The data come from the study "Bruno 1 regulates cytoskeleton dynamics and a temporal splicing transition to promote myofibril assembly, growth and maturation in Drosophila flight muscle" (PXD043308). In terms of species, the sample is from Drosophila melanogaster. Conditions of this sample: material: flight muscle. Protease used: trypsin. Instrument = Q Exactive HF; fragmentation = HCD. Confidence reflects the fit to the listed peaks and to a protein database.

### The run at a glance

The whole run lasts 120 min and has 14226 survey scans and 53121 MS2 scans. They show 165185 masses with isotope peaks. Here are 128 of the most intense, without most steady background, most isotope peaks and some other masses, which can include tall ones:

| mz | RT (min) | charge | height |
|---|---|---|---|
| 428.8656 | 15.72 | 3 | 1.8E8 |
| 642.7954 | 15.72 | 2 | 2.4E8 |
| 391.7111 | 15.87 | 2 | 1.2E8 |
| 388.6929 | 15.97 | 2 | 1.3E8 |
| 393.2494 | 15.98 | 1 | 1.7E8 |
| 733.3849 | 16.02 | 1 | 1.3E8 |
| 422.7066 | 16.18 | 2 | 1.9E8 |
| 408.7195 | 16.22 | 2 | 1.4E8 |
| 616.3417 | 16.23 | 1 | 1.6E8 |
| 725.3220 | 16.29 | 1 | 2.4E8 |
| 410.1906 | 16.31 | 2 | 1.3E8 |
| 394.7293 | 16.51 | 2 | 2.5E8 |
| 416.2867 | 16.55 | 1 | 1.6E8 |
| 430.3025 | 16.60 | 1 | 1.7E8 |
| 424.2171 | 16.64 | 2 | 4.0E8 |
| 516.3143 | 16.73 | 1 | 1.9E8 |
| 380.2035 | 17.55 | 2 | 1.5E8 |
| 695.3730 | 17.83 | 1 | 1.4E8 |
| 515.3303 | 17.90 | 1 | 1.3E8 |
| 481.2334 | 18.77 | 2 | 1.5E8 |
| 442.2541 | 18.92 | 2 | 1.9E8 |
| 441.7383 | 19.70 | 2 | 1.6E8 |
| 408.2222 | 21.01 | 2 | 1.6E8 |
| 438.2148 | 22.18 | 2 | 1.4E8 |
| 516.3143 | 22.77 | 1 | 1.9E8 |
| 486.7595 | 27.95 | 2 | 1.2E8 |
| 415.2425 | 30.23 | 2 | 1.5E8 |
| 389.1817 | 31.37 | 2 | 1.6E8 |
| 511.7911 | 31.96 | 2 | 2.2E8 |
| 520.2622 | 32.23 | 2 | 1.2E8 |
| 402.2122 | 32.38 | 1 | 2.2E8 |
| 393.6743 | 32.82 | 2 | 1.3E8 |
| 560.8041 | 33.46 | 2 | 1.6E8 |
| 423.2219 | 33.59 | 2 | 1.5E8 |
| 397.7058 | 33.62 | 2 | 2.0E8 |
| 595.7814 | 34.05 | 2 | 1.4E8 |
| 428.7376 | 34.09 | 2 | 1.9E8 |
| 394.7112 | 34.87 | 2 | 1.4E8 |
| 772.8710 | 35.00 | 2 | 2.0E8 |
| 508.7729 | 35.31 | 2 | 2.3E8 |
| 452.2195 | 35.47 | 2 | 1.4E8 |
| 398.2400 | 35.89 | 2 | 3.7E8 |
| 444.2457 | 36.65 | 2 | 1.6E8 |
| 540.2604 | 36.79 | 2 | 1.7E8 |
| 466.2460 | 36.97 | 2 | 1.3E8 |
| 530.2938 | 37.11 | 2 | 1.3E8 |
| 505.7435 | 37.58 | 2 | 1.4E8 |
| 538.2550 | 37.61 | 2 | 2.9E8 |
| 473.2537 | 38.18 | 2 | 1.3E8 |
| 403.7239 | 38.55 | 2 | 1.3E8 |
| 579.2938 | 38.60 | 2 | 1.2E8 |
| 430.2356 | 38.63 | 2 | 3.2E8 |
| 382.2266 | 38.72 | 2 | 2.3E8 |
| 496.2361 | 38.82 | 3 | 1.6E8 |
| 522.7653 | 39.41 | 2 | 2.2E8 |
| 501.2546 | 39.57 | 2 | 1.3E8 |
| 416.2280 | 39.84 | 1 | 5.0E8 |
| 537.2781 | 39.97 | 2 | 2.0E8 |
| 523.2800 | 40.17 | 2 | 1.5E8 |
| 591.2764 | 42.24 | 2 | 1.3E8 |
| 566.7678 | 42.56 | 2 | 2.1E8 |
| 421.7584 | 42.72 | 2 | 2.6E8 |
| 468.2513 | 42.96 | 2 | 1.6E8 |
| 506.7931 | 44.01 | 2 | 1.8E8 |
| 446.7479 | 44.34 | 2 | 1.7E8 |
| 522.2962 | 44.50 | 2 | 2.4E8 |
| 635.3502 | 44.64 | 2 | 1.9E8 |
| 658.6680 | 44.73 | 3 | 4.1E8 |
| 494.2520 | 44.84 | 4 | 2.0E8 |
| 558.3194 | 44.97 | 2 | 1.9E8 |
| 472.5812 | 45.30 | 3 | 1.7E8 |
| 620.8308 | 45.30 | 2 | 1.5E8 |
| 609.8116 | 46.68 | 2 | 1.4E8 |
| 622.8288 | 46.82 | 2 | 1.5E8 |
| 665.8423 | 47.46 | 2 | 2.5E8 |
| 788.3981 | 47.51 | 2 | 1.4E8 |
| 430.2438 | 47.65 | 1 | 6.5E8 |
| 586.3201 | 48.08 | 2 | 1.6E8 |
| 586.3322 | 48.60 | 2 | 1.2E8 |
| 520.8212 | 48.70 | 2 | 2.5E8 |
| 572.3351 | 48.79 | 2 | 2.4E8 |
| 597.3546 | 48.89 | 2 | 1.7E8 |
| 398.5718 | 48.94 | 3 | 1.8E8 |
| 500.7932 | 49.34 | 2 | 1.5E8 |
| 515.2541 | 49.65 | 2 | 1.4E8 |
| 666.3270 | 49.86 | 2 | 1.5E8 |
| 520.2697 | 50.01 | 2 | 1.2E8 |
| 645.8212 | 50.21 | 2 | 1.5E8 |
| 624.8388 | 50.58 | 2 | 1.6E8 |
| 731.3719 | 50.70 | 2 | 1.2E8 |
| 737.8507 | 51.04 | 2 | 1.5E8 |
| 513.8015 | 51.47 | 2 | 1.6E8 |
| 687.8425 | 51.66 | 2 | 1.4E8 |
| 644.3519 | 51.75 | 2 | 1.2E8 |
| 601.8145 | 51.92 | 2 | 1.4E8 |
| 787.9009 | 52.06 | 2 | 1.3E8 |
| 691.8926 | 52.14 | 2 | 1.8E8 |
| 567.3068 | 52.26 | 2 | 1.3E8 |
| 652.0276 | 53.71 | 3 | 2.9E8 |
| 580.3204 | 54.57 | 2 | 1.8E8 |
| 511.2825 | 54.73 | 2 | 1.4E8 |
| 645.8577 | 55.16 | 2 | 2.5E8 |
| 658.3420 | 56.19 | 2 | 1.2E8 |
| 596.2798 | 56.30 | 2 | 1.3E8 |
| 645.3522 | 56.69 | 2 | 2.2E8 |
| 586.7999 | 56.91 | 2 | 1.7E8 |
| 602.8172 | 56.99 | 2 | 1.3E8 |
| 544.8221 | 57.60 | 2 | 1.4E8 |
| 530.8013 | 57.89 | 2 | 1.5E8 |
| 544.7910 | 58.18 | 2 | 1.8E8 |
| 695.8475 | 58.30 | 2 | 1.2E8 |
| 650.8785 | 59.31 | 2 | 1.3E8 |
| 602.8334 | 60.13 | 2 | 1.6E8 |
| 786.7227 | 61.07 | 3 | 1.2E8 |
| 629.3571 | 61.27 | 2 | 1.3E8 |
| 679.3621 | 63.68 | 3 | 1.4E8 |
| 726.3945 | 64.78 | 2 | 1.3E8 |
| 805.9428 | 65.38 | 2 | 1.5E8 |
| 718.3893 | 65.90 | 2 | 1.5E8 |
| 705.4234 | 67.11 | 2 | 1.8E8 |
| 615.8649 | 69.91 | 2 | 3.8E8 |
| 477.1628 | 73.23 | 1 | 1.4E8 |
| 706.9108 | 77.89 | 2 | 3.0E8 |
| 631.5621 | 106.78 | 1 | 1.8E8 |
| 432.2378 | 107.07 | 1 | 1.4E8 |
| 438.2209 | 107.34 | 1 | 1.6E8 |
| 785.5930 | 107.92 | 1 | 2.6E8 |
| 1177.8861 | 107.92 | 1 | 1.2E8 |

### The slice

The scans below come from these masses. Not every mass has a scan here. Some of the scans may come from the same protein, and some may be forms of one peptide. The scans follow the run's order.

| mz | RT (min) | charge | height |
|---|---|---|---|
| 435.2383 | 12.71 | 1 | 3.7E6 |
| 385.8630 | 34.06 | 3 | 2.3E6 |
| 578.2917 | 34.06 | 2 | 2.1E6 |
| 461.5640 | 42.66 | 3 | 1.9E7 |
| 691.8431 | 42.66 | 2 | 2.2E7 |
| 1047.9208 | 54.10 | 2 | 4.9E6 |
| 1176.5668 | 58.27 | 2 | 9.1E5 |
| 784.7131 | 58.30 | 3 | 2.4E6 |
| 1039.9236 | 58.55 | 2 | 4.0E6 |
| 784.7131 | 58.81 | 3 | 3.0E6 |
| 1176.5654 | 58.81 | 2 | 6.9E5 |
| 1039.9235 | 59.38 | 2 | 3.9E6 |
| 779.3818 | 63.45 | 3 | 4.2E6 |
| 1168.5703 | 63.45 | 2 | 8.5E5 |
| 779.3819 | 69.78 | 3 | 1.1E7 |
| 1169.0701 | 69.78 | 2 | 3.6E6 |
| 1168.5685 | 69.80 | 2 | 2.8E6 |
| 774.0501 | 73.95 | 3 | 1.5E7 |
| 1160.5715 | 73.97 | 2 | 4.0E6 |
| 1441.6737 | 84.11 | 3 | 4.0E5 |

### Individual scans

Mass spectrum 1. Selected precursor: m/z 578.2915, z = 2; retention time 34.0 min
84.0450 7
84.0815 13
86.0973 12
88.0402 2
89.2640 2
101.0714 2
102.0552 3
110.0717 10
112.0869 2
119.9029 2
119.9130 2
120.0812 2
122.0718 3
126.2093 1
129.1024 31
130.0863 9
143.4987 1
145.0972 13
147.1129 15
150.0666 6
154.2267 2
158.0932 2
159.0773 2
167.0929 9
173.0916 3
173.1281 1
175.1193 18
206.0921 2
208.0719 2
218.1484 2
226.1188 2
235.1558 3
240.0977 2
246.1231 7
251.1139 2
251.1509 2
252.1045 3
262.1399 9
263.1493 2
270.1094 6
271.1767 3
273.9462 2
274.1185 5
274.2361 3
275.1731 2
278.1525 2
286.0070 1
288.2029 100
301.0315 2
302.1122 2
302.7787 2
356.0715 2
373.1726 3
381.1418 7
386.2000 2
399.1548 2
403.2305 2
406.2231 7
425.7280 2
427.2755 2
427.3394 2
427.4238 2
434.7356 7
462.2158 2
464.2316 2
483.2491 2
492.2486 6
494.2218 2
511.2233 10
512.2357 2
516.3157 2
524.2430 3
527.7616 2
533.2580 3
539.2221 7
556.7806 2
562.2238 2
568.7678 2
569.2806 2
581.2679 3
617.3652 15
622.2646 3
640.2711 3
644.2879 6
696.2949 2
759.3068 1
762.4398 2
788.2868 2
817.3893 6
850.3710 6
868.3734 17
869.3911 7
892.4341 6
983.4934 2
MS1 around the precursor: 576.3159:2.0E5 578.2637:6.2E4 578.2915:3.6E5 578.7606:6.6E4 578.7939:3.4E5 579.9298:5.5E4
Putative IDs:
1. TADGH[Carbamidomethyl]TIDLR (75%)
Source protein: Larval serum protein 1 beta chain (Lsp1beta, P11996), if the peptide is right
Matched peaks: 175.1193 y1, 288.2029 y2, 403.2305 y3, 516.3157 y4, 617.3652 y5, 406.2231 y6^2+, 434.7356 y7^2+, 983.4934 y8, 492.2486 y8^2+, 527.7616 y9^2+, 173.0916 b2, 539.2221 b5, 270.1094 b5^2+, 640.2711 b6, 868.3734 b8, 158.0932 y1-NH3, 271.1767 y2-NH3, 386.2000 y3-NH3, 425.7280 y7-H2O^2+, 483.2491 y8-H2O^2+, 622.2646 b6-H2O, 850.3710 b8-H2O, 145.0972 a2, 511.2233 a5, 569.2806 prec-H2O^2+, 524.2430 int. H[Carbamidomethyl]TID, 86.0973 immonium L/I, 88.0402 immonium D, 110.0717 immonium H, 112.0869 immonium R-NH3

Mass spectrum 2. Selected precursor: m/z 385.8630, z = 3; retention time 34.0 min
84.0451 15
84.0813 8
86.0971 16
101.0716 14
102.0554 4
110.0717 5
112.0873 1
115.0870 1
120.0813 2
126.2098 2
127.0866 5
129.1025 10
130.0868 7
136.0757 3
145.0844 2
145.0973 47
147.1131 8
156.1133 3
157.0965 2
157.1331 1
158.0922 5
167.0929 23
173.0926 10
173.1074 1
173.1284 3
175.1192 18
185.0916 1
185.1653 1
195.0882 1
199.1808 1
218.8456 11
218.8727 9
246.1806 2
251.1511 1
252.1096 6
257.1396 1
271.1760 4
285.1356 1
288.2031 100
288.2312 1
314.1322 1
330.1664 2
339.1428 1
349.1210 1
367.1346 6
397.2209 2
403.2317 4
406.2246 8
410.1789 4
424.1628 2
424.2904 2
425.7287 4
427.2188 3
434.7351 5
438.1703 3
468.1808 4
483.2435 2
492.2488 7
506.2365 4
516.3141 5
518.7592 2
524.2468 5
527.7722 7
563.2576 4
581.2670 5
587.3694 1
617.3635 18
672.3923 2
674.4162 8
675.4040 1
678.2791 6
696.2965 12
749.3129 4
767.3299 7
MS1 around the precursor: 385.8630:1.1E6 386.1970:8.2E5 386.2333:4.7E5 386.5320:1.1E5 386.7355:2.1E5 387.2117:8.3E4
Putative IDs:
1. TADGH[Carbamidomethyl]TIDLR (75%)
Source protein: Larval serum protein 1 beta chain (Lsp1beta, P11996), if the peptide is right
Matched peaks: 175.1192 y1, 288.2031 y2, 403.2317 y3, 516.3141 y4, 617.3635 y5, 406.2246 y6^2+, 434.7351 y7^2+, 492.2488 y8^2+, 527.7722 y9^2+, 173.0926 b2, 158.0922 y1-NH3, 271.1760 y2-NH3, 397.2209 y6-H2O^2+, 425.7287 y7-H2O^2+, 483.2435 y8-H2O^2+, 518.7592 y9-H2O^2+, 145.0973 a2, 252.1096 int. GH[Carbamidomethyl], 330.1664 int. TID, 367.1346 int. DGH[Carbamidomethyl], 438.1703 int. ADGH[Carbamidomethyl], 468.1808 int. DGH[Carbamidomethyl]T, 524.2468 int. H[Carbamidomethyl]TID, 86.0971 immonium L/I, 110.0717 immonium H, 112.0873 immonium R-NH3

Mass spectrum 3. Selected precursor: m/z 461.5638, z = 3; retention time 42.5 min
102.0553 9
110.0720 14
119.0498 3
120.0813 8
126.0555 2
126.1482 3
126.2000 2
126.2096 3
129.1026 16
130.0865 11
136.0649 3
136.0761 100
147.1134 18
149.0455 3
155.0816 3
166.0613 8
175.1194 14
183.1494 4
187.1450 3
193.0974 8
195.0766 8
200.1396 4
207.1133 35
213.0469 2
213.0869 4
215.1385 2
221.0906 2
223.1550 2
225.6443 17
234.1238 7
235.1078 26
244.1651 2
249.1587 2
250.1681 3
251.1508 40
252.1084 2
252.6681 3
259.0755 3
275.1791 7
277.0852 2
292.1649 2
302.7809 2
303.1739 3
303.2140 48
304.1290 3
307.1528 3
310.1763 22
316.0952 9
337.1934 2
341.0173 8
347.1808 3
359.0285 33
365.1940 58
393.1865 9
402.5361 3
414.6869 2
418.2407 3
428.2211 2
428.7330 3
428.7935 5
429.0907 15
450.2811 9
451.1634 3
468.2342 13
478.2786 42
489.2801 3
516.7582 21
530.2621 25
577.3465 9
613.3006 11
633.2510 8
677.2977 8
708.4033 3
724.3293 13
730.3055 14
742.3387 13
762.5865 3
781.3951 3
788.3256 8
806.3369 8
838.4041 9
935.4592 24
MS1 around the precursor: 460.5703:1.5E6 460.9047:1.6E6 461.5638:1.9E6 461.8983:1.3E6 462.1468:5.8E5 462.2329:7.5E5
Putative IDs:
1. IHNIVEM[Oxidation]GYYK (99%)
Source protein: Larval serum protein 1 beta chain (Lsp1beta, P11996)
Matched peaks: 147.1134 y1, 310.1763 y2, 530.2621 y4, 677.2977 y5, 806.3369 y6, 251.1508 b2, 365.1940 b3, 478.2786 b4, 577.3465 b5, 129.1026 y1-H2O, 130.0865 y1-NH3, 292.1649 y2-H2O, 613.3006 y5-CH4SO, 742.3387 y6-CH4SO, 788.3256 y6-H2O, 347.1808 b3-H2O, 223.1550 a2, 450.2811 a4, 193.0974 int. GY-CO, 221.0906 int. GY, 252.1084 int. HN, 259.0755 int. EM[Oxidation]-H2O, 277.0852 int. EM[Oxidation], 102.0553 immonium E, 110.0720 immonium H, 136.0761 immonium Y

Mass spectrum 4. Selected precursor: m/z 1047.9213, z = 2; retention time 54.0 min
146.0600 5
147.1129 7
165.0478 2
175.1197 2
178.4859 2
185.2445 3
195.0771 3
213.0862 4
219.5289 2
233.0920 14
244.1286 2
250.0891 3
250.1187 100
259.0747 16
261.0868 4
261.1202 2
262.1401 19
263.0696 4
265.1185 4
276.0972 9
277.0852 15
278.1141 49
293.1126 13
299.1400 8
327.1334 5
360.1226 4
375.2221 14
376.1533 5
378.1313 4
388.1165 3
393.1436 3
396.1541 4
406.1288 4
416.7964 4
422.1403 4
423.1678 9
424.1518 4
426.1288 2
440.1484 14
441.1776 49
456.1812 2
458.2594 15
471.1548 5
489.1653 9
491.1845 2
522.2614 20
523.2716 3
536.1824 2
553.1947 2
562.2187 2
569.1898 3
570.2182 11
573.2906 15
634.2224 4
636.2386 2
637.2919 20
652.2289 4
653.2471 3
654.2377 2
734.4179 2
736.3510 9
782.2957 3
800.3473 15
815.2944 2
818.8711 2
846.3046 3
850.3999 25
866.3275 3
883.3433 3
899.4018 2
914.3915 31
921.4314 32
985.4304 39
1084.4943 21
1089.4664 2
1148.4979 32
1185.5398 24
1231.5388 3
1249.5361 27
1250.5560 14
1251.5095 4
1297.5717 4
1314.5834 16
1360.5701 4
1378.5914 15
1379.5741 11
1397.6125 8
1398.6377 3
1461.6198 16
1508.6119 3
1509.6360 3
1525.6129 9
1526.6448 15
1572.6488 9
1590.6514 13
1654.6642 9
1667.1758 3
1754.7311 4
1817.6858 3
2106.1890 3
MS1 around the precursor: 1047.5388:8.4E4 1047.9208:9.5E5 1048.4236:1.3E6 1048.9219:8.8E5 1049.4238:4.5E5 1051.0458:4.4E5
Putative IDs:
1. NYYEM[Oxidation]ETYANYDM[Oxidation]LDK (99%)
Source protein: Larval serum protein 1 beta chain (Lsp1beta, P11996)
Matched peaks: 147.1129 y1, 262.1401 y2, 375.2221 y3, 522.2614 y4, 637.2919 y5, 800.3473 y6, 914.3915 y7, 985.4304 y8, 1148.4979 y9, 1249.5361 y10, 1378.5914 y11, 1525.6129 y12, 1654.6642 y13, 278.1141 b2, 441.1776 b3, 570.2182 b4, 846.3046 b6, 244.1286 y2-H2O, 458.2594 y4-CH4SO, 573.2906 y5-CH4SO, 736.3510 y6-CH4SO, 850.3999 y7-CH4SO, 921.4314 y8-CH4SO, 1084.4943 y9-CH4SO, 1185.5398 y10-CH4SO, 1231.5388 y10-H2O, 1314.5834 y11-CH4SO, 1360.5701 y11-H2O, 1461.6198 y12-CH4SO, 1508.6119 y12-NH3, 261.0868 b2-NH3, 423.1678 b3-H2O, 424.1518 b3-NH3, 553.1947 b4-NH3, 782.2957 b6-CH4SO, 883.3433 b7-CH4SO, 250.1187 a2, 259.0747 int. EM[Oxidation]-H2O, 263.0696 int. DM[Oxidation], 265.1185 int. TY, 277.0852 int. EM[Oxidation], 293.1126 int. YE, 299.1400 int. YY-CO, 327.1334 int. YY, 360.1226 int. M[Oxidation]ET-H2O, 376.1533 int. DM[Oxidation]L, 378.1313 int. M[Oxidation]ET, 388.1165 int. EM[Oxidation]E-H2O, 393.1436 int. NYD, 406.1288 int. EM[Oxidation]E, 422.1403 int. YEM[Oxidation]-H2O, 440.1484 int. YEM[Oxidation], 491.1845 int. DM[Oxidation]LD, 569.1898 int. YEM[Oxidation]E

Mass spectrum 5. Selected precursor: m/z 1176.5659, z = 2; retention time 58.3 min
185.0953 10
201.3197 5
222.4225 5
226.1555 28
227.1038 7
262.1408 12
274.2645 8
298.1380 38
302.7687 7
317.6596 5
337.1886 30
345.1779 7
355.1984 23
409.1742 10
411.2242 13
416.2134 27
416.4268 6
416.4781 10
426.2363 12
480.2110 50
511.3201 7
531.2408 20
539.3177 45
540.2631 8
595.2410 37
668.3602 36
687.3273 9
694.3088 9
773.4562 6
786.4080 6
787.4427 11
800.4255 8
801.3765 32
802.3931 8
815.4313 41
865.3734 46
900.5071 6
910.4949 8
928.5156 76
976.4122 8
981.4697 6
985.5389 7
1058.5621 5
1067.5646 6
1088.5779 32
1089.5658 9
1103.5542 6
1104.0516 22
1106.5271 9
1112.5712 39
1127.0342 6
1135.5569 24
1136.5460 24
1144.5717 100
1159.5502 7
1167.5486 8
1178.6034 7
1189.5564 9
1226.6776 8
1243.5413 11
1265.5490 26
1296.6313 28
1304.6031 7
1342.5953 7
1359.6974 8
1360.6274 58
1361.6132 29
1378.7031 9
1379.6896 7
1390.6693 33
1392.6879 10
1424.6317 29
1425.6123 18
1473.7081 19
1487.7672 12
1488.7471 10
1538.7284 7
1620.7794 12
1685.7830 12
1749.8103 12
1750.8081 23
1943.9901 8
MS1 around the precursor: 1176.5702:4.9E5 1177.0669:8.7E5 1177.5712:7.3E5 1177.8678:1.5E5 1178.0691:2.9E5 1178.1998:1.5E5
Putative IDs:
1. KPEAIEFIGNM[Oxidation]LQGNVDAM[Oxidation]DK (99%)
Source protein: Larval serum protein 1 beta chain (Lsp1beta, P11996)
Matched peaks: 262.1408 y2, 409.1742 y3, 480.2110 y4, 595.2410 y5, 694.3088 y6, 865.3734 y8, 1106.5271 y10, 1424.6317 y13, 226.1555 b2, 355.1984 b3, 426.2363 b4, 539.3177 b5, 668.3602 b6, 815.4313 b7, 928.5156 b8, 985.5389 b9, 1359.6974 b12, 1487.7672 b13, 345.1779 y3-CH4SO, 416.2134 y4-CH4SO, 531.2408 y5-CH4SO, 801.3765 y8-CH4SO, 976.4122 y9-NH3, 1189.5564 y11-CH4SO, 1360.6274 y13-CH4SO, 1473.7081 y14-CH4SO, 1620.7794 y15-CH4SO, 1749.8103 y16-CH4SO, 337.1886 b3-H2O, 910.4949 b8-H2O, 1144.5717 prec-CH4SO^2+, 1167.5486 prec-H2O^2+, 298.1380 int. PEA, 411.2242 int. PEAI, 1750.8081 y16-CH4SO 13C

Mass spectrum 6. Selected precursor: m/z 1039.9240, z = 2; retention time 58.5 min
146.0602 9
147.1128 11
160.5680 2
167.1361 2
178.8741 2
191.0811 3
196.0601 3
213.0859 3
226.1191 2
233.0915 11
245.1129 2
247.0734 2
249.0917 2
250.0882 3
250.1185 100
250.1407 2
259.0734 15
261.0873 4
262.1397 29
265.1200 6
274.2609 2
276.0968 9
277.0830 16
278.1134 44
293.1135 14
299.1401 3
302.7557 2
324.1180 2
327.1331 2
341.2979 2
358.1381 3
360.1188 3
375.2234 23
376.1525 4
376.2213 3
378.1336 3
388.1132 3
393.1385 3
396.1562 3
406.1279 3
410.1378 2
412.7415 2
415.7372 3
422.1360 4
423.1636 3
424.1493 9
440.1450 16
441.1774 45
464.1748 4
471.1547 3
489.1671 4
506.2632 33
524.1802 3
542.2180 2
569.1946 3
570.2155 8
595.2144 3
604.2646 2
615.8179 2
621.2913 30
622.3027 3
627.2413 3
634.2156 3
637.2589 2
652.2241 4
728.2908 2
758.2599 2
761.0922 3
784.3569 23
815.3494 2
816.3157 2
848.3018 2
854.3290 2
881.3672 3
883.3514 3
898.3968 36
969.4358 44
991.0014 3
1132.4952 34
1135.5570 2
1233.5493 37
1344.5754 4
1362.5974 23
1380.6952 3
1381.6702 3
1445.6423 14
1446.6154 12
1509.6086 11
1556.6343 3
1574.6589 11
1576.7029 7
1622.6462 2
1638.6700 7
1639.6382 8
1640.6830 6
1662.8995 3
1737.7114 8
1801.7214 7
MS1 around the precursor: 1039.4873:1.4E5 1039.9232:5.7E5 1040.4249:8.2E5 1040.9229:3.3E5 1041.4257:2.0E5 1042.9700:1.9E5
Relative to scan 4, the neutral mass is about 15.99 Da lighter. Shared peaks include that scan's b2, b3, b4, y1, y2 and y3. Shifted by that mass: that scan's y4 to 506.2632, y5 to 621.2913, y6 to 784.3569, y7 to 898.3968, y8 to 969.4358.
Putative IDs:
1. NYYEM[Oxidation]ETYANYDMLDK (99%)
Source protein: Larval serum protein 1 beta chain (Lsp1beta, P11996)
Matched peaks: 147.1128 y1, 262.1397 y2, 375.2234 y3, 506.2632 y4, 621.2913 y5, 784.3569 y6, 898.3968 y7, 969.4358 y8, 1132.4952 y9, 1233.5493 y10, 1362.5974 y11, 1509.6086 y12, 1638.6700 y13, 1801.7214 y14, 278.1134 b2, 441.1774 b3, 570.2155 b4, 245.1129 y2-NH3, 604.2646 y5-NH3, 881.3672 y7-NH3, 1344.5754 y11-H2O, 1574.6589 y13-CH4SO, 261.0873 b2-NH3, 423.1636 b3-H2O, 424.1493 b3-NH3, 883.3514 b7-CH4SO, 250.1185 a2, 247.0734 int. DM, 249.0917 int. EM[Oxidation]-CO, 259.0734 int. EM[Oxidation]-H2O, 265.1200 int. TY, 277.0830 int. EM[Oxidation], 293.1135 int. YE, 299.1401 int. YY-CO, 327.1331 int. YY, 378.1336 int. M[Oxidation]ET, 393.1385 int. NYD, 406.1279 int. EM[Oxidation]E, 410.1378 int. YDM, 422.1360 int. YEM[Oxidation]-H2O, 440.1450 int. YEM[Oxidation], 464.1748 int. ANYD, 524.1802 int. NYDM, 569.1946 int. YEM[Oxidation]E

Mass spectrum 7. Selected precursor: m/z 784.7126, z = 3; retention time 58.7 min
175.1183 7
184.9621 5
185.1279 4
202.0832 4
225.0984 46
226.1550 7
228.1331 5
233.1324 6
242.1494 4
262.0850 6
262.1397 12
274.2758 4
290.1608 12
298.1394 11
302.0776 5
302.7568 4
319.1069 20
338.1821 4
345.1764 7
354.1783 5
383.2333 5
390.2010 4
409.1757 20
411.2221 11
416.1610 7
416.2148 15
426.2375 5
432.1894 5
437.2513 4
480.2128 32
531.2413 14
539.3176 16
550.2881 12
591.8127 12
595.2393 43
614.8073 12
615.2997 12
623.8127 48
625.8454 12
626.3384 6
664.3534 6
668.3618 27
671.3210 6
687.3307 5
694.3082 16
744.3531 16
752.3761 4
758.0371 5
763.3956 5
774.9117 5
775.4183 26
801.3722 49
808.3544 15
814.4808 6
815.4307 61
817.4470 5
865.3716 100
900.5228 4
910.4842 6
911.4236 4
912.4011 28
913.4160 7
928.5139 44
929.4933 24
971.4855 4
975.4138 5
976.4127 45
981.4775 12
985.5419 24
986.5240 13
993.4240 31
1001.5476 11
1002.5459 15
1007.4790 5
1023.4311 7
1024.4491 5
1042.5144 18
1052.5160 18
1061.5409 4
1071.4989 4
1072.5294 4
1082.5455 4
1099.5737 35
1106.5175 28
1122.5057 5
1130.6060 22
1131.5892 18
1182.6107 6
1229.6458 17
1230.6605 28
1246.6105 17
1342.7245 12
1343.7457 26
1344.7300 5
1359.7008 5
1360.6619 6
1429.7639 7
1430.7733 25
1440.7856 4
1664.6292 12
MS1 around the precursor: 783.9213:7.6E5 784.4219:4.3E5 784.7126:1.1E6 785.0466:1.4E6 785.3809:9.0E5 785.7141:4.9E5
Same neutral mass as scan 5, in a different charge state and at about the same time. Recurring here: that scan's b12, y2, y3, y4, y5, y6, y8 and y10.
Putative IDs:
1. KPEAIEFIGNM[Oxidation]LQGNVDAM[Oxidation]DK (99%)
Source protein: Larval serum protein 1 beta chain (Lsp1beta, P11996)
Matched peaks: 262.1397 y2, 409.1757 y3, 480.2128 y4, 595.2393 y5, 694.3082 y6, 808.3544 y7, 865.3716 y8, 993.4240 y9, 1106.5175 y10, 226.1550 b2, 426.2375 b4, 539.3176 b5, 668.3618 b6, 815.4307 b7, 928.5139 b8, 985.5419 b9, 1099.5737 b10, 550.2881 b10^2+, 1246.6105 b11, 623.8127 b11^2+, 1359.7008 b12, 345.1764 y3-CH4SO, 416.2148 y4-CH4SO, 531.2413 y5-CH4SO, 744.3531 y7-CH4SO, 801.3722 y8-CH4SO, 975.4138 y9-H2O, 976.4127 y9-NH3, 1042.5144 y10-CH4SO, 1082.5455 b10-NH3, 1182.6107 b11-CH4SO, 614.8073 b11-H2O^2+, 615.2997 b11-NH3^2+, 900.5228 a8, 185.1279 int. AI, 242.1494 int. LQ, 262.0850 int. NM[Oxidation], 298.1394 int. PEA, 319.1069 int. GNM[Oxidation], 390.2010 int. IEF, 411.2221 int. PEAI, 432.1894 int. IGNM[Oxidation], 687.3307 int. PEAIEF

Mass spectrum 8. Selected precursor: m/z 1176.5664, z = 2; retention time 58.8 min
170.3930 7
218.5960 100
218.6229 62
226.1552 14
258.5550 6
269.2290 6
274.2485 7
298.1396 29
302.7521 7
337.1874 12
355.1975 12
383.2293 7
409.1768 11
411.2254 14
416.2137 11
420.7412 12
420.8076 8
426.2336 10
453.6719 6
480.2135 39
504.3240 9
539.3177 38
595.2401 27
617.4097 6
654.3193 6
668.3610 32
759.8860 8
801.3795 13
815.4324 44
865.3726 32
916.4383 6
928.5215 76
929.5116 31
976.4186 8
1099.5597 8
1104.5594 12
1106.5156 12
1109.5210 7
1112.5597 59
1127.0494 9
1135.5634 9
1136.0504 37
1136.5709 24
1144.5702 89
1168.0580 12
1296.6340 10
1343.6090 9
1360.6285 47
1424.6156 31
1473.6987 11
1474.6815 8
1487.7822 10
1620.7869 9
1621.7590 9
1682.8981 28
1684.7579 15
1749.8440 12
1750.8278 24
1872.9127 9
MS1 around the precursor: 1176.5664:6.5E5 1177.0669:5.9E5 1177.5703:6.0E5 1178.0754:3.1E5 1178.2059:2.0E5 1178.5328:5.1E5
The same precursor as scan 5. The peaks in common include scan 5's b7, b8, y3, y4, y5, y8, y10 and y13.
Putative IDs:
1. KPEAIEFIGNM[Oxidation]LQGNVDAM[Oxidation]DK (98%)
Source protein: Larval serum protein 1 beta chain (Lsp1beta, P11996)
Matched peaks: 409.1768 y3, 480.2135 y4, 595.2401 y5, 865.3726 y8, 1106.5156 y10, 1424.6156 y13, 1684.7579 y15, 226.1552 b2, 355.1975 b3, 426.2336 b4, 539.3177 b5, 668.3610 b6, 815.4324 b7, 928.5215 b8, 1872.9127 b17, 416.2137 y4-CH4SO, 801.3795 y8-CH4SO, 976.4186 y9-NH3, 1473.6987 y14-CH4SO, 337.1874 b3-H2O, 1144.5702 prec-CH4SO^2+, 1168.0580 prec-NH3^2+, 298.1396 int. PEA, 411.2254 int. PEAI

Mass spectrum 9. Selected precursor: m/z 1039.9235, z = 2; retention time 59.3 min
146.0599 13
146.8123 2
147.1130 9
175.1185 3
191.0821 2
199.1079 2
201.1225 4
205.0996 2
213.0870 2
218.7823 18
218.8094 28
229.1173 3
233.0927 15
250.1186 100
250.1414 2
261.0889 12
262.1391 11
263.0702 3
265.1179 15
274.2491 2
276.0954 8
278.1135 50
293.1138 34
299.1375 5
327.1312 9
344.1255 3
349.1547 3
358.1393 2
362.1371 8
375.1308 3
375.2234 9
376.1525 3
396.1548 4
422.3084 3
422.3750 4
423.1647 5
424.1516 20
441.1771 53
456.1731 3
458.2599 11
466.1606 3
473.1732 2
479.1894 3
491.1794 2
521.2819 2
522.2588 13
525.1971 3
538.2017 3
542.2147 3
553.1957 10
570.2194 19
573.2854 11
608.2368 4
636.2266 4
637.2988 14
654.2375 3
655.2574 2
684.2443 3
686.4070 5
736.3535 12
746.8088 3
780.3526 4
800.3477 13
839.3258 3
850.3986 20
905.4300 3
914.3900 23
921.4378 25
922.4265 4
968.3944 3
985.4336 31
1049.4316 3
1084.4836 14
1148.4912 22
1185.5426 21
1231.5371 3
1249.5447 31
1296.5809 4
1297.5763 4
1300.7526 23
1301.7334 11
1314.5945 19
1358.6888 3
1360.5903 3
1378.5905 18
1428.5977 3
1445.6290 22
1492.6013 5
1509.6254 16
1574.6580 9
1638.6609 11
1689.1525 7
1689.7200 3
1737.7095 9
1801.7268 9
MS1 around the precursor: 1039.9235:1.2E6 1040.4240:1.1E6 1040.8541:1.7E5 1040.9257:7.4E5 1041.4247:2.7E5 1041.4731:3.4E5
Same precursor as scan 6. A modification may sit on another residue here, which would move the fragments between the two sites. Recurring here: scan 6's b3, b4, y1, y2, y3, y12, y13 and y14.
Putative IDs:
1. NYYEMETYANYDM[Oxidation]LDK (99%)
Source protein: Larval serum protein 1 beta chain (Lsp1beta, P11996)
Matched peaks: 147.1130 y1, 262.1391 y2, 375.2234 y3, 522.2588 y4, 800.3477 y6, 914.3900 y7, 985.4336 y8, 1148.4912 y9, 1249.5447 y10, 1378.5905 y11, 1509.6254 y12, 1638.6609 y13, 1801.7268 y14, 278.1135 b2, 441.1771 b3, 570.2194 b4, 458.2599 y4-CH4SO, 573.2854 y5-CH4SO, 736.3535 y6-CH4SO, 850.3986 y7-CH4SO, 968.3944 y8-NH3, 1185.5426 y10-CH4SO, 1231.5371 y10-H2O, 1445.6290 y12-CH4SO, 1492.6013 y12-NH3, 746.8088 y12-NH3^2+, 1574.6580 y13-CH4SO, 261.0889 b2-NH3, 423.1647 b3-H2O, 424.1516 b3-NH3, 553.1957 b4-NH3, 250.1186 a2, 201.1225 int. LD-CO, 229.1173 int. LD, 263.0702 int. DM[Oxidation], 265.1179 int. TY, 293.1138 int. YE, 299.1375 int. YY-CO, 327.1312 int. YY, 344.1255 int. MET-H2O, 362.1371 int. MET, 376.1525 int. DM[Oxidation]L, 456.1731 int. YYE, 491.1794 int. EMET, 525.1971 int. METY

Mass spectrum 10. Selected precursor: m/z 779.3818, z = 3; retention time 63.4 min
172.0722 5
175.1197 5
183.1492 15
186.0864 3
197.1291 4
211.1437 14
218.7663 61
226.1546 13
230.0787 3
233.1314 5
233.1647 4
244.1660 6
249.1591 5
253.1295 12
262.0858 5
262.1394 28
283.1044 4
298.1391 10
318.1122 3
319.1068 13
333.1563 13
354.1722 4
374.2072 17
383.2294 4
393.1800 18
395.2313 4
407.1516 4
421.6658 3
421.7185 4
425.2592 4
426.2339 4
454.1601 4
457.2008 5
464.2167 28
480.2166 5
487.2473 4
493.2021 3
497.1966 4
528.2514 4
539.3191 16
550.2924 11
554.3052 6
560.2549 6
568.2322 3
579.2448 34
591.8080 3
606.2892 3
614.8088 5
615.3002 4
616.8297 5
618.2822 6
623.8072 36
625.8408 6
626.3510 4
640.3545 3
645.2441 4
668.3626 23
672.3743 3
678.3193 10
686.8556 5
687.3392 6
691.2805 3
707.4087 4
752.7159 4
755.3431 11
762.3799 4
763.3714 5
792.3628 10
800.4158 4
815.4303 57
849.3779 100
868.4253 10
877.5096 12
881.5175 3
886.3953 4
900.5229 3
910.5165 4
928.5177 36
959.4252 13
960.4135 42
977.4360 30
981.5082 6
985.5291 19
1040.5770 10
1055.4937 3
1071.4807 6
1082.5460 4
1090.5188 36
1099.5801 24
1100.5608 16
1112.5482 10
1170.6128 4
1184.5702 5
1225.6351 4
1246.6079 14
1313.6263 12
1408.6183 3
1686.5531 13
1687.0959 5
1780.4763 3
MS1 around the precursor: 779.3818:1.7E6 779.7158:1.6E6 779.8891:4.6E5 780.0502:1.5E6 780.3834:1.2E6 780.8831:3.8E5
Against scan 7, the neutral mass is about 15.99 Da lighter. Shared peaks include scan 7's b7, b8, b9, b10, b10^2+, b11, b11^2+ and y2. Moved by the same mass: that scan's y3 to 393.1800, y4 to 464.2167, y5 to 579.2448, y6 to 678.3193, y7 to 792.3628.
Putative IDs:
1. KPEAIEFIGNM[Oxidation]LQGNVDAMDK (99%)
Source protein: Larval serum protein 1 beta chain (Lsp1beta, P11996)
Matched peaks: 262.1394 y2, 393.1800 y3, 464.2167 y4, 579.2448 y5, 678.3193 y6, 792.3628 y7, 849.3779 y8, 977.4360 y9, 1090.5188 y10, 1408.6183 y13, 226.1546 b2, 426.2339 b4, 539.3191 b5, 668.3626 b6, 815.4303 b7, 928.5177 b8, 985.5291 b9, 1099.5801 b10, 550.2924 b10^2+, 1246.6079 b11, 623.8072 b11^2+, 959.4252 y9-H2O, 960.4135 y9-NH3, 480.2166 y9-H2O^2+, 1082.5460 b10-NH3, 614.8088 b11-H2O^2+, 615.3002 b11-NH3^2+, 900.5229 a8, 172.0722 int. GN, 186.0864 int. QG, 262.0858 int. NM[Oxidation], 298.1391 int. PEA, 318.1122 int. DAM, 319.1068 int. GNM[Oxidation], 687.3392 int. PEAIEF

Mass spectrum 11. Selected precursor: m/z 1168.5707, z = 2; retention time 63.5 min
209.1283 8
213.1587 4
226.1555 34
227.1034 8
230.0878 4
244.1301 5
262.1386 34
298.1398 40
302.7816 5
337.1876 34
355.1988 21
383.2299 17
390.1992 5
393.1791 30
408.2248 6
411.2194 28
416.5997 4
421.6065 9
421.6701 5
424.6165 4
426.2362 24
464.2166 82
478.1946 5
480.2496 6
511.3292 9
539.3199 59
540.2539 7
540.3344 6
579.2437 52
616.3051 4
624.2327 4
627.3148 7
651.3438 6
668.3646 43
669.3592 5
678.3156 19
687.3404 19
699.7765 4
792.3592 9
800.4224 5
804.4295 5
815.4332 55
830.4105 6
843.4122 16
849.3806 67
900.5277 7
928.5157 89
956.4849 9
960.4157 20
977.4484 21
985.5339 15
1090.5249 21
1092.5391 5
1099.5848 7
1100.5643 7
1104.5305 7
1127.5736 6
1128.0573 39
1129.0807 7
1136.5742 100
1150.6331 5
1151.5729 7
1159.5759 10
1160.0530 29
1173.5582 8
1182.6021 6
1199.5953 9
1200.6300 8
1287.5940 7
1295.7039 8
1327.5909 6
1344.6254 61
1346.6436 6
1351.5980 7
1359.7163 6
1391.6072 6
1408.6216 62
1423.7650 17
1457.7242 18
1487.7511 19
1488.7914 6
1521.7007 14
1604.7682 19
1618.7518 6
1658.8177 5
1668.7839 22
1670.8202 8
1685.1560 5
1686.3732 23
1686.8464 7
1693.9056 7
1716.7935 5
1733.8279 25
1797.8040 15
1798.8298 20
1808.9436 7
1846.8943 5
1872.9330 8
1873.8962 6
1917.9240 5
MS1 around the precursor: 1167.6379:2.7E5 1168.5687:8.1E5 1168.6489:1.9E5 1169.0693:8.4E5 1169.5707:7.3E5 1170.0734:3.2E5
Same neutral mass as scan 10, at another charge and at about the same time. Shared peaks include that scan's y4, y5, y6, y7, y8, y9, y10 and y13.
Putative IDs:
1. KPEAIEFIGNM[Oxidation]LQGNVDAMDK (99%)
Source protein: Larval serum protein 1 beta chain (Lsp1beta, P11996)
Matched peaks: 262.1386 y2, 393.1791 y3, 464.2166 y4, 579.2437 y5, 678.3156 y6, 792.3592 y7, 849.3806 y8, 977.4484 y9, 1090.5249 y10, 1351.5980 y12, 1408.6216 y13, 1521.7007 y14, 1668.7839 y15, 1797.8040 y16, 1104.5305 y20^2+, 226.1555 b2, 355.1988 b3, 426.2362 b4, 539.3199 b5, 668.3646 b6, 815.4332 b7, 928.5157 b8, 985.5339 b9, 1099.5848 b10, 1359.7163 b12, 1487.7511 b13, 1658.8177 b15, 1872.9330 b17, 244.1301 y2-H2O, 960.4157 y9-NH3, 1173.5582 y11-CH4SO, 1344.6254 y13-CH4SO, 1391.6072 y13-NH3, 1604.7682 y15-CH4SO, 1733.8279 y16-CH4SO, 1846.8943 y17-CH4SO, 209.1283 b2-NH3, 337.1876 b3-H2O, 408.2248 b4-H2O, 651.3438 b6-NH3, 1295.7039 b12-CH4SO, 1423.7650 b13-CH4SO, 1693.9056 b16-CH4SO, 511.3292 a5, 900.5277 a8, 1136.5742 prec-CH4SO^2+, 1159.5759 prec-H2O^2+, 1160.0530 prec-NH3^2+, 227.1034 int. PE, 298.1398 int. PEA, 687.3404 int. PEAIEF

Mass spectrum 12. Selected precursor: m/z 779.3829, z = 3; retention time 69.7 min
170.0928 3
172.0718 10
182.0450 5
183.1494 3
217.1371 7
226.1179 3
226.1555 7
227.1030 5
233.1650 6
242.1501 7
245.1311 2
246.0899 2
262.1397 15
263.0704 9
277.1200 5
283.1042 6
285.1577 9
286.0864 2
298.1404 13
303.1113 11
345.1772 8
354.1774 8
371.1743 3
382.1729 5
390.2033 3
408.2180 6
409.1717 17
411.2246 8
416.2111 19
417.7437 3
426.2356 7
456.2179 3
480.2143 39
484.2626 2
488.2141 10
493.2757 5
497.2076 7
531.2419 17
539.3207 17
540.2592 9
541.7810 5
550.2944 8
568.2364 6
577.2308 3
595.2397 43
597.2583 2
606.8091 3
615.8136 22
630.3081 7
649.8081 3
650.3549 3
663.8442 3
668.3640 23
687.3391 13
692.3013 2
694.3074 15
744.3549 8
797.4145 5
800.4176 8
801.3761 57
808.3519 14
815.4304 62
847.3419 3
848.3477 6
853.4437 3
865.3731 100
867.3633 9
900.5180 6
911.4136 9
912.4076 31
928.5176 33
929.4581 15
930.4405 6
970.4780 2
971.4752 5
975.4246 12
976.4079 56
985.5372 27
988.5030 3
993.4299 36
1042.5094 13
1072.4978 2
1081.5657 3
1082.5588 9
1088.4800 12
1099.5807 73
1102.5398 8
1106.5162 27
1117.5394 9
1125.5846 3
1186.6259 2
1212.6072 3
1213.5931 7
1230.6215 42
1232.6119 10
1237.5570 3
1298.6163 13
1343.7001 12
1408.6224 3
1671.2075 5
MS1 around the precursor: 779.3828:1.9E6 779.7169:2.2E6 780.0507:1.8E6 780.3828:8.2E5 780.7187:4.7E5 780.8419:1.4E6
The same neutral mass as scan 11, in a different charge state, but 6 min later. A modification may sit on another residue here, which would move the fragments between the two sites. The peaks in common include that scan's b5, b6, b7, b8, b9, b10, y2 and y13.
Putative IDs:
1. KPEAIEFIGNMLQGNVDAM[Oxidation]DK (99%)
Source protein: Larval serum protein 1 beta chain (Lsp1beta, P11996)
Matched peaks: 262.1397 y2, 409.1717 y3, 480.2143 y4, 595.2397 y5, 694.3074 y6, 808.3519 y7, 865.3731 y8, 993.4299 y9, 1106.5162 y10, 1237.5570 y11, 1408.6224 y13, 226.1555 b2, 426.2356 b4, 539.3207 b5, 668.3640 b6, 815.4304 b7, 408.2180 b7^2+, 928.5176 b8, 985.5372 b9, 493.2757 b9^2+, 1099.5807 b10, 550.2944 b10^2+, 1230.6215 b11, 615.8136 b11^2+, 1343.7001 b12, 345.1772 y3-CH4SO, 531.2419 y5-CH4SO, 577.2308 y5-H2O, 630.3081 y6-CH4SO, 744.3549 y7-CH4SO, 801.3761 y8-CH4SO, 848.3477 y8-NH3, 975.4246 y9-H2O, 976.4079 y9-NH3, 488.2141 y9-H2O^2+, 650.3549 b6-H2O, 797.4145 b7-H2O, 484.2626 b9-H2O^2+, 1081.5657 b10-H2O, 1082.5588 b10-NH3, 541.7810 b10-NH3^2+, 1212.6072 b11-H2O, 1213.5931 b11-NH3, 606.8091 b11-H2O^2+, 663.8442 b12-NH3^2+, 900.5180 a8, 172.0718 int. GN, 217.1371 int. ML-CO, 227.1030 int. PE, 242.1501 int. LQ, 245.1311 int. ML, 246.0899 int. NM, 263.0704 int. M[Oxidation]D, 277.1200 int. EF, 285.1577 int. IGN, 298.1404 int. PEA, 303.1113 int. GNM, 390.2033 int. IEF, 411.2246 int. PEAI, 687.3391 int. PEAIEF

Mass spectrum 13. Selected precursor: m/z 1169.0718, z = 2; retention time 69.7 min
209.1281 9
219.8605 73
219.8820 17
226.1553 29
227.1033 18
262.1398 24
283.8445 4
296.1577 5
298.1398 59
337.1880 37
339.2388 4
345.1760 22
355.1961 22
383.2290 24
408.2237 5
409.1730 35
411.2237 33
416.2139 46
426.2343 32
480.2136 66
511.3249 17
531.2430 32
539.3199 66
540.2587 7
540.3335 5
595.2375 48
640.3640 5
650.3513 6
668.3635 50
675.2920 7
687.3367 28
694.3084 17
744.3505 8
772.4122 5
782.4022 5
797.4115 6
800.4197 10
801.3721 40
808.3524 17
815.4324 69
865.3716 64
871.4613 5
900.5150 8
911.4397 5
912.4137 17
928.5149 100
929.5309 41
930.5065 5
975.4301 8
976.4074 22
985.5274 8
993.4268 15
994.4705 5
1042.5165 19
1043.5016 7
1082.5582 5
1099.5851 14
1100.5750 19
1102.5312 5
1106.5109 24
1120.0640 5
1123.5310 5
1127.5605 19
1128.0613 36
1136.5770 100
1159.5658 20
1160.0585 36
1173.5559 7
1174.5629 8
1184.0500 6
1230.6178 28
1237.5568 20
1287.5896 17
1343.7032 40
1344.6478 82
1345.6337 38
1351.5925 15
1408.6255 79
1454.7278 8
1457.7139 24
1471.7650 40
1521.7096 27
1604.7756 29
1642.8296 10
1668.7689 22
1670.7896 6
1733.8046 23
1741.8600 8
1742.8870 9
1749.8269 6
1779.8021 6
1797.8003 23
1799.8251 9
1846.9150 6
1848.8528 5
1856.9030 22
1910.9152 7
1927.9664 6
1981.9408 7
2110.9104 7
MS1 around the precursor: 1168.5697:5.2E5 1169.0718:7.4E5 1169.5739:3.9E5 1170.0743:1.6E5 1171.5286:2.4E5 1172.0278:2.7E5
Putative IDs:
1. KPEAIEFIGNMLQGNVDAM[Oxidation]DK via the M+1 peak (99%)
Source protein: Larval serum protein 1 beta chain (Lsp1beta, P11996)
Matched peaks: 262.1398 y2, 409.1730 y3, 480.2136 y4, 595.2375 y5, 694.3084 y6, 808.3524 y7, 865.3716 y8, 993.4268 y9, 1106.5109 y10, 1237.5568 y11, 1351.5925 y12, 1408.6255 y13, 1521.7096 y14, 1668.7689 y15, 1797.8003 y16, 1910.9152 y17, 1981.9408 y18, 226.1553 b2, 355.1961 b3, 426.2343 b4, 539.3199 b5, 668.3635 b6, 815.4324 b7, 928.5149 b8, 985.5274 b9, 1099.5851 b10, 1230.6178 b11, 1343.7032 b12, 1471.7650 b13, 1642.8296 b15, 871.4613 b16^2+, 1856.9030 b17, 1927.9664 b18, 345.1760 y3-CH4SO, 416.2139 y4-CH4SO, 531.2430 y5-CH4SO, 744.3505 y7-CH4SO, 801.3721 y8-CH4SO, 975.4301 y9-H2O, 976.4074 y9-NH3, 1042.5165 y10-CH4SO, 1173.5559 y11-CH4SO, 1457.7139 y14-CH4SO, 1604.7756 y15-CH4SO, 1779.8021 y16-H2O, 209.1281 b2-NH3, 337.1880 b3-H2O, 408.2237 b4-H2O, 650.3513 b6-H2O, 797.4115 b7-H2O, 1082.5582 b10-NH3, 1454.7278 b13-NH3, 511.3249 a5, 640.3640 a6, 900.5150 a8, 1159.5658 prec-H2O^2+, 1160.0585 prec-NH3^2+, 227.1033 int. PE, 298.1398 int. PEA, 411.2237 int. PEAI, 687.3367 int. PEAIEF, 1174.5629 y11-CH4SO 13C

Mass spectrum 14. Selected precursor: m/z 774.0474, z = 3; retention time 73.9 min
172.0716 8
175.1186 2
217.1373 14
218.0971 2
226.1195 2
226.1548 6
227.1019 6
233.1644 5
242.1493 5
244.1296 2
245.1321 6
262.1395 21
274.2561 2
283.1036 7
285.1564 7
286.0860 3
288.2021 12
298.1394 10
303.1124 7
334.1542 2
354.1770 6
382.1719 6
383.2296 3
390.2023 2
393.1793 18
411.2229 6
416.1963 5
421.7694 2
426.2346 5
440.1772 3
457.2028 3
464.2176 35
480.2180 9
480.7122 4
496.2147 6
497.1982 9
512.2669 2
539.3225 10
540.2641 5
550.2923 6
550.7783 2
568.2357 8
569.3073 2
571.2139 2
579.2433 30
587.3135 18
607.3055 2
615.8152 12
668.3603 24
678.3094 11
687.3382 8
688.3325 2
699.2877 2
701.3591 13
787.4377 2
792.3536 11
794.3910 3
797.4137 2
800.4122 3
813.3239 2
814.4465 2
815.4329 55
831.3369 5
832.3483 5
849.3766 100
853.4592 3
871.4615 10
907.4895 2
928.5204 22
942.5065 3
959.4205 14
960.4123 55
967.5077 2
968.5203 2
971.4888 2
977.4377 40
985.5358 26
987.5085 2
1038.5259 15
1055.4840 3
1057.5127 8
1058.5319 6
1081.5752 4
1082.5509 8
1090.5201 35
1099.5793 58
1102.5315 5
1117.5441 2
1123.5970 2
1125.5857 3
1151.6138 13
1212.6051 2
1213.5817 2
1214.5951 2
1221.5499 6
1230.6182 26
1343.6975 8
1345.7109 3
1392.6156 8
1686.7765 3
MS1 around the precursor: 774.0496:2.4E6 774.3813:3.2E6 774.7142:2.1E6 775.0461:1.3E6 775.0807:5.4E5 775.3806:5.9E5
Compared with scan 10, this peptide measures about 16.00 Da lighter. The peaks in common include scan 10's y3, y4, y5, y6, y7, y8, y9 and y10. Moved by the same mass, divided by the ion's charge: scan 10's b11 to 1230.6182, b11^2+ to 615.8152, y13 to 1392.6156.
Putative IDs:
1. KPEAIEFIGNMLQGNVDAMDK (99%)
Source protein: Larval serum protein 1 beta chain (Lsp1beta, P11996)
Matched peaks: 262.1395 y2, 393.1793 y3, 464.2176 y4, 579.2433 y5, 678.3094 y6, 792.3536 y7, 849.3766 y8, 977.4377 y9, 1090.5201 y10, 1221.5499 y11, 1392.6156 y13, 226.1548 b2, 426.2346 b4, 539.3225 b5, 668.3603 b6, 815.4329 b7, 928.5204 b8, 985.5358 b9, 1099.5793 b10, 550.2923 b10^2+, 1230.6182 b11, 615.8152 b11^2+, 1343.6975 b12, 244.1296 y2-H2O, 832.3483 y8-NH3, 959.4205 y9-H2O, 960.4123 y9-NH3, 480.2180 y9-H2O^2+, 480.7122 y9-NH3^2+, 797.4137 b7-H2O, 1081.5752 b10-H2O, 1082.5509 b10-NH3, 1212.6051 b11-H2O, 1213.5817 b11-NH3, 607.3055 b11-NH3^2+, 787.4377 a7, 172.0716 int. GN, 227.1019 int. PE, 242.1493 int. LQ, 285.1564 int. IGN, 298.1394 int. PEA, 303.1124 int. GNM, 390.2023 int. IEF, 411.2229 int. PEAI, 416.1963 int. IGNM, 540.2641 int. PEAIE, 687.3382 int. PEAIEF, 1214.5951 b11-NH3 13C
Probable co-eluting peptide: MLLELTHEAIIDAGLNPSDLR/3 at m/z 774.41, with 175.1186 y1, 245.1321 b2, 288.2021 y2, 587.3135 y5, 701.3591 y6, 814.4465 y7, 871.4615 y8, 1038.5259 b9, 1151.6138 b10

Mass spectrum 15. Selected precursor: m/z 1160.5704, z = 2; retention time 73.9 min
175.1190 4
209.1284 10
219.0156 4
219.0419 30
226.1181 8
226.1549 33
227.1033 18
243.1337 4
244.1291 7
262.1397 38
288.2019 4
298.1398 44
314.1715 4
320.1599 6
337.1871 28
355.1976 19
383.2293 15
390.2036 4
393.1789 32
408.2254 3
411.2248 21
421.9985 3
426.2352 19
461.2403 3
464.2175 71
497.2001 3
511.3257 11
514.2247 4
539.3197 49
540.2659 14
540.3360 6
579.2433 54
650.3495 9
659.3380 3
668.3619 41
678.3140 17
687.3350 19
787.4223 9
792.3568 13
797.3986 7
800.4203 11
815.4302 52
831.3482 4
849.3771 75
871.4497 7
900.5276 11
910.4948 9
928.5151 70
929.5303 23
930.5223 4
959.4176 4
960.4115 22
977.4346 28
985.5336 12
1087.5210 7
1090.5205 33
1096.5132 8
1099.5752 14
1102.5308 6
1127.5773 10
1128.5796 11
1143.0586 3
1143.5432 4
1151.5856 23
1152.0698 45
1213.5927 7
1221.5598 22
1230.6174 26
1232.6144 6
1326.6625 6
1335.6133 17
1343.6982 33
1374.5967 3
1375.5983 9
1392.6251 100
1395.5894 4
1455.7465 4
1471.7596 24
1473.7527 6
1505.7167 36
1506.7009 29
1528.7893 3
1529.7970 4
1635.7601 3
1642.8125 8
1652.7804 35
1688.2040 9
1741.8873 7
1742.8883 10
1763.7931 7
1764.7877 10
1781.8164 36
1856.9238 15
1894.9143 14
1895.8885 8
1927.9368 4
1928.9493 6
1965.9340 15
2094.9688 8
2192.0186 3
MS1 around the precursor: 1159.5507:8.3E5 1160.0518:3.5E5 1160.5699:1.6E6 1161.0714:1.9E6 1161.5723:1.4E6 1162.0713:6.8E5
The same neutral mass as scan 14, in a different charge state and at about the same time. The peaks in common include that scan's y5, y6, y7, y8, y9, y10, y11 and y13.
Putative IDs:
1. KPEAIEFIGNMLQGNVDAMDK (99%)
Source protein: Larval serum protein 1 beta chain (Lsp1beta, P11996)
Matched peaks: 262.1397 y2, 393.1789 y3, 464.2175 y4, 579.2433 y5, 678.3140 y6, 792.3568 y7, 849.3771 y8, 977.4346 y9, 1090.5205 y10, 1221.5598 y11, 1335.6133 y12, 1392.6251 y13, 1505.7167 y14, 1652.7804 y15, 1781.8164 y16, 1894.9143 y17, 1965.9340 y18, 2094.9688 y19, 2192.0186 y20, 1096.5132 y20^2+, 226.1549 b2, 355.1976 b3, 426.2352 b4, 539.3197 b5, 668.3619 b6, 815.4302 b7, 928.5151 b8, 985.5336 b9, 1099.5752 b10, 1230.6174 b11, 1343.6982 b12, 1471.7596 b13, 1528.7893 b14, 1642.8125 b15, 1741.8873 b16, 871.4497 b16^2+, 1856.9238 b17, 1087.5210 b20^2+, 244.1291 y2-H2O, 959.4176 y9-H2O, 960.4115 y9-NH3, 1375.5983 y13-NH3, 1635.7601 y15-NH3, 1763.7931 y16-H2O, 1764.7877 y16-NH3, 209.1284 b2-NH3, 337.1871 b3-H2O, 408.2254 b4-H2O, 650.3495 b6-H2O, 910.4948 b8-H2O, 1213.5927 b11-NH3, 1326.6625 b12-NH3, 511.3257 a5, 227.1033 int. PE, 243.1337 int. IE, 298.1398 int. PEA, 314.1715 int. EAI, 390.2036 int. IEF, 411.2248 int. PEAI, 461.2403 int. AIEF, 540.2659 int. PEAIE, 687.3350 int. PEAIEF, 1529.7970 b14 13C, 1742.8883 b16 13C

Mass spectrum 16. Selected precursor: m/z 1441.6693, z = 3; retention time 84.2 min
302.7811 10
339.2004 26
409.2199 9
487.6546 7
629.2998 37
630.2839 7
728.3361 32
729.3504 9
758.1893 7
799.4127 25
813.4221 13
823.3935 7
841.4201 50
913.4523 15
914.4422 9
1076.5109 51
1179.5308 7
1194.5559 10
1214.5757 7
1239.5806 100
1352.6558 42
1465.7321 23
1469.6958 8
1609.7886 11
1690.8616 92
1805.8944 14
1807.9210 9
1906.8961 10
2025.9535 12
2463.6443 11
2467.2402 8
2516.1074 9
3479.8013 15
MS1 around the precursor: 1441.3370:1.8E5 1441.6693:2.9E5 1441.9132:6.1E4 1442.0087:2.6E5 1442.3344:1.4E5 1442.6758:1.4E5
Putative IDs:
1. LSHGFGEIPEFSWYQQIEM[Oxidation]GYDPQLIYYNGIGYSFR via the M+2 peak (60%)
2. LSHGFGEIPEFSWYQ[Deamidated]QIEM[Oxidation]GYDPQLIYYNGIGYSFR via the M+1 peak (15%)
3. LSHGFGEIPEFSWYQQ[Deamidated]IEM[Oxidation]GYDPQLIYYNGIGYSFR via the M+1 peak (15%)
Deamidation and a 13C precursor both add about 1 Da.
Source protein: Larval serum protein 1 beta chain (Lsp1beta, P11996)
Matched peaks (best match): 409.2199 y3, 629.2998 y5, 799.4127 y7, 913.4523 y8, 1076.5109 y9, 1239.5806 y10, 1352.6558 y11, 1465.7321 y12, 1690.8616 y14, 1805.8944 y15, 2025.9535 y17, 728.3361 b7, 841.4201 b8, 1214.5757 b11, 1906.8961 b16, 2516.1074 b21, 823.3935 b8-H2O, 1469.6958 b13-H2O, 813.4221 a8, 339.2004 int. PQL

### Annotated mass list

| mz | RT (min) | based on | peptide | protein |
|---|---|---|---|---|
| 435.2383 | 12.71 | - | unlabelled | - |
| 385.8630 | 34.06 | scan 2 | TADGH[Carbamidomethyl]TIDLR (uncertain) | Lsp1beta, if the peptide is right |
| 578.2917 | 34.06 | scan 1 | TADGH[Carbamidomethyl]TIDLR (uncertain) | Lsp1beta, if the peptide is right |
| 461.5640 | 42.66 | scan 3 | IHNIVEM[Oxidation]GYYK | Lsp1beta |
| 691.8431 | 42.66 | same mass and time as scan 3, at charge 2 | IHNIVEM[Oxidation]GYYK | Lsp1beta |
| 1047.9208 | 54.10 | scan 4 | NYYEM[Oxidation]ETYANYDM[Oxidation]LDK | Lsp1beta |
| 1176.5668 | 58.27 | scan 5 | KPEAIEFIGNM[Oxidation]LQGNVDAM[Oxidation]DK | Lsp1beta |
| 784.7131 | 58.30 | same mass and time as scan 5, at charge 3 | KPEAIEFIGNM[Oxidation]LQGNVDAM[Oxidation]DK | Lsp1beta |
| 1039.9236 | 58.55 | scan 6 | NYYEM[Oxidation]ETYANYDMLDK | Lsp1beta |
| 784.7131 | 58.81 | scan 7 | KPEAIEFIGNM[Oxidation]LQGNVDAM[Oxidation]DK | Lsp1beta |
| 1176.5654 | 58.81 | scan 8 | KPEAIEFIGNM[Oxidation]LQGNVDAM[Oxidation]DK | Lsp1beta |
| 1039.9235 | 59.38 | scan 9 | NYYEMETYANYDM[Oxidation]LDK | Lsp1beta |
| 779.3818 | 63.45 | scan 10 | KPEAIEFIGNM[Oxidation]LQGNVDAMDK | Lsp1beta |
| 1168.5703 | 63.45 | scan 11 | KPEAIEFIGNM[Oxidation]LQGNVDAMDK | Lsp1beta |
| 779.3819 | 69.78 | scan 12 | KPEAIEFIGNMLQGNVDAM[Oxidation]DK | Lsp1beta |
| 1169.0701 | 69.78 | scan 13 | KPEAIEFIGNMLQGNVDAM[Oxidation]DK via the M+1 peak | Lsp1beta |
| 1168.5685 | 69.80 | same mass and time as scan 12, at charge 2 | KPEAIEFIGNMLQGNVDAM[Oxidation]DK | Lsp1beta |
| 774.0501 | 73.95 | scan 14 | KPEAIEFIGNMLQGNVDAMDK | Lsp1beta |
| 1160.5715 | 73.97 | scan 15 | KPEAIEFIGNMLQGNVDAMDK | Lsp1beta |
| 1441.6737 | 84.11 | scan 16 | LSHGFGEIPEFSWYQQIEM[Oxidation]GYDPQLIYYNGIGYSFR via the M+2 peak (uncertain) | Lsp1beta |

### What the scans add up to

- Scans 3, 4, 5, 6, 7, 8, 9, 10, 11, 12, 13, 14, 15 and 16: 4 peptides of Larval serum protein 1 beta chain (Lsp1beta, P11996). These scans cover residues 343-378, 380-395, 403-413 and 424-444 of its 789 residues. Scans 1 and 2 may belong here too.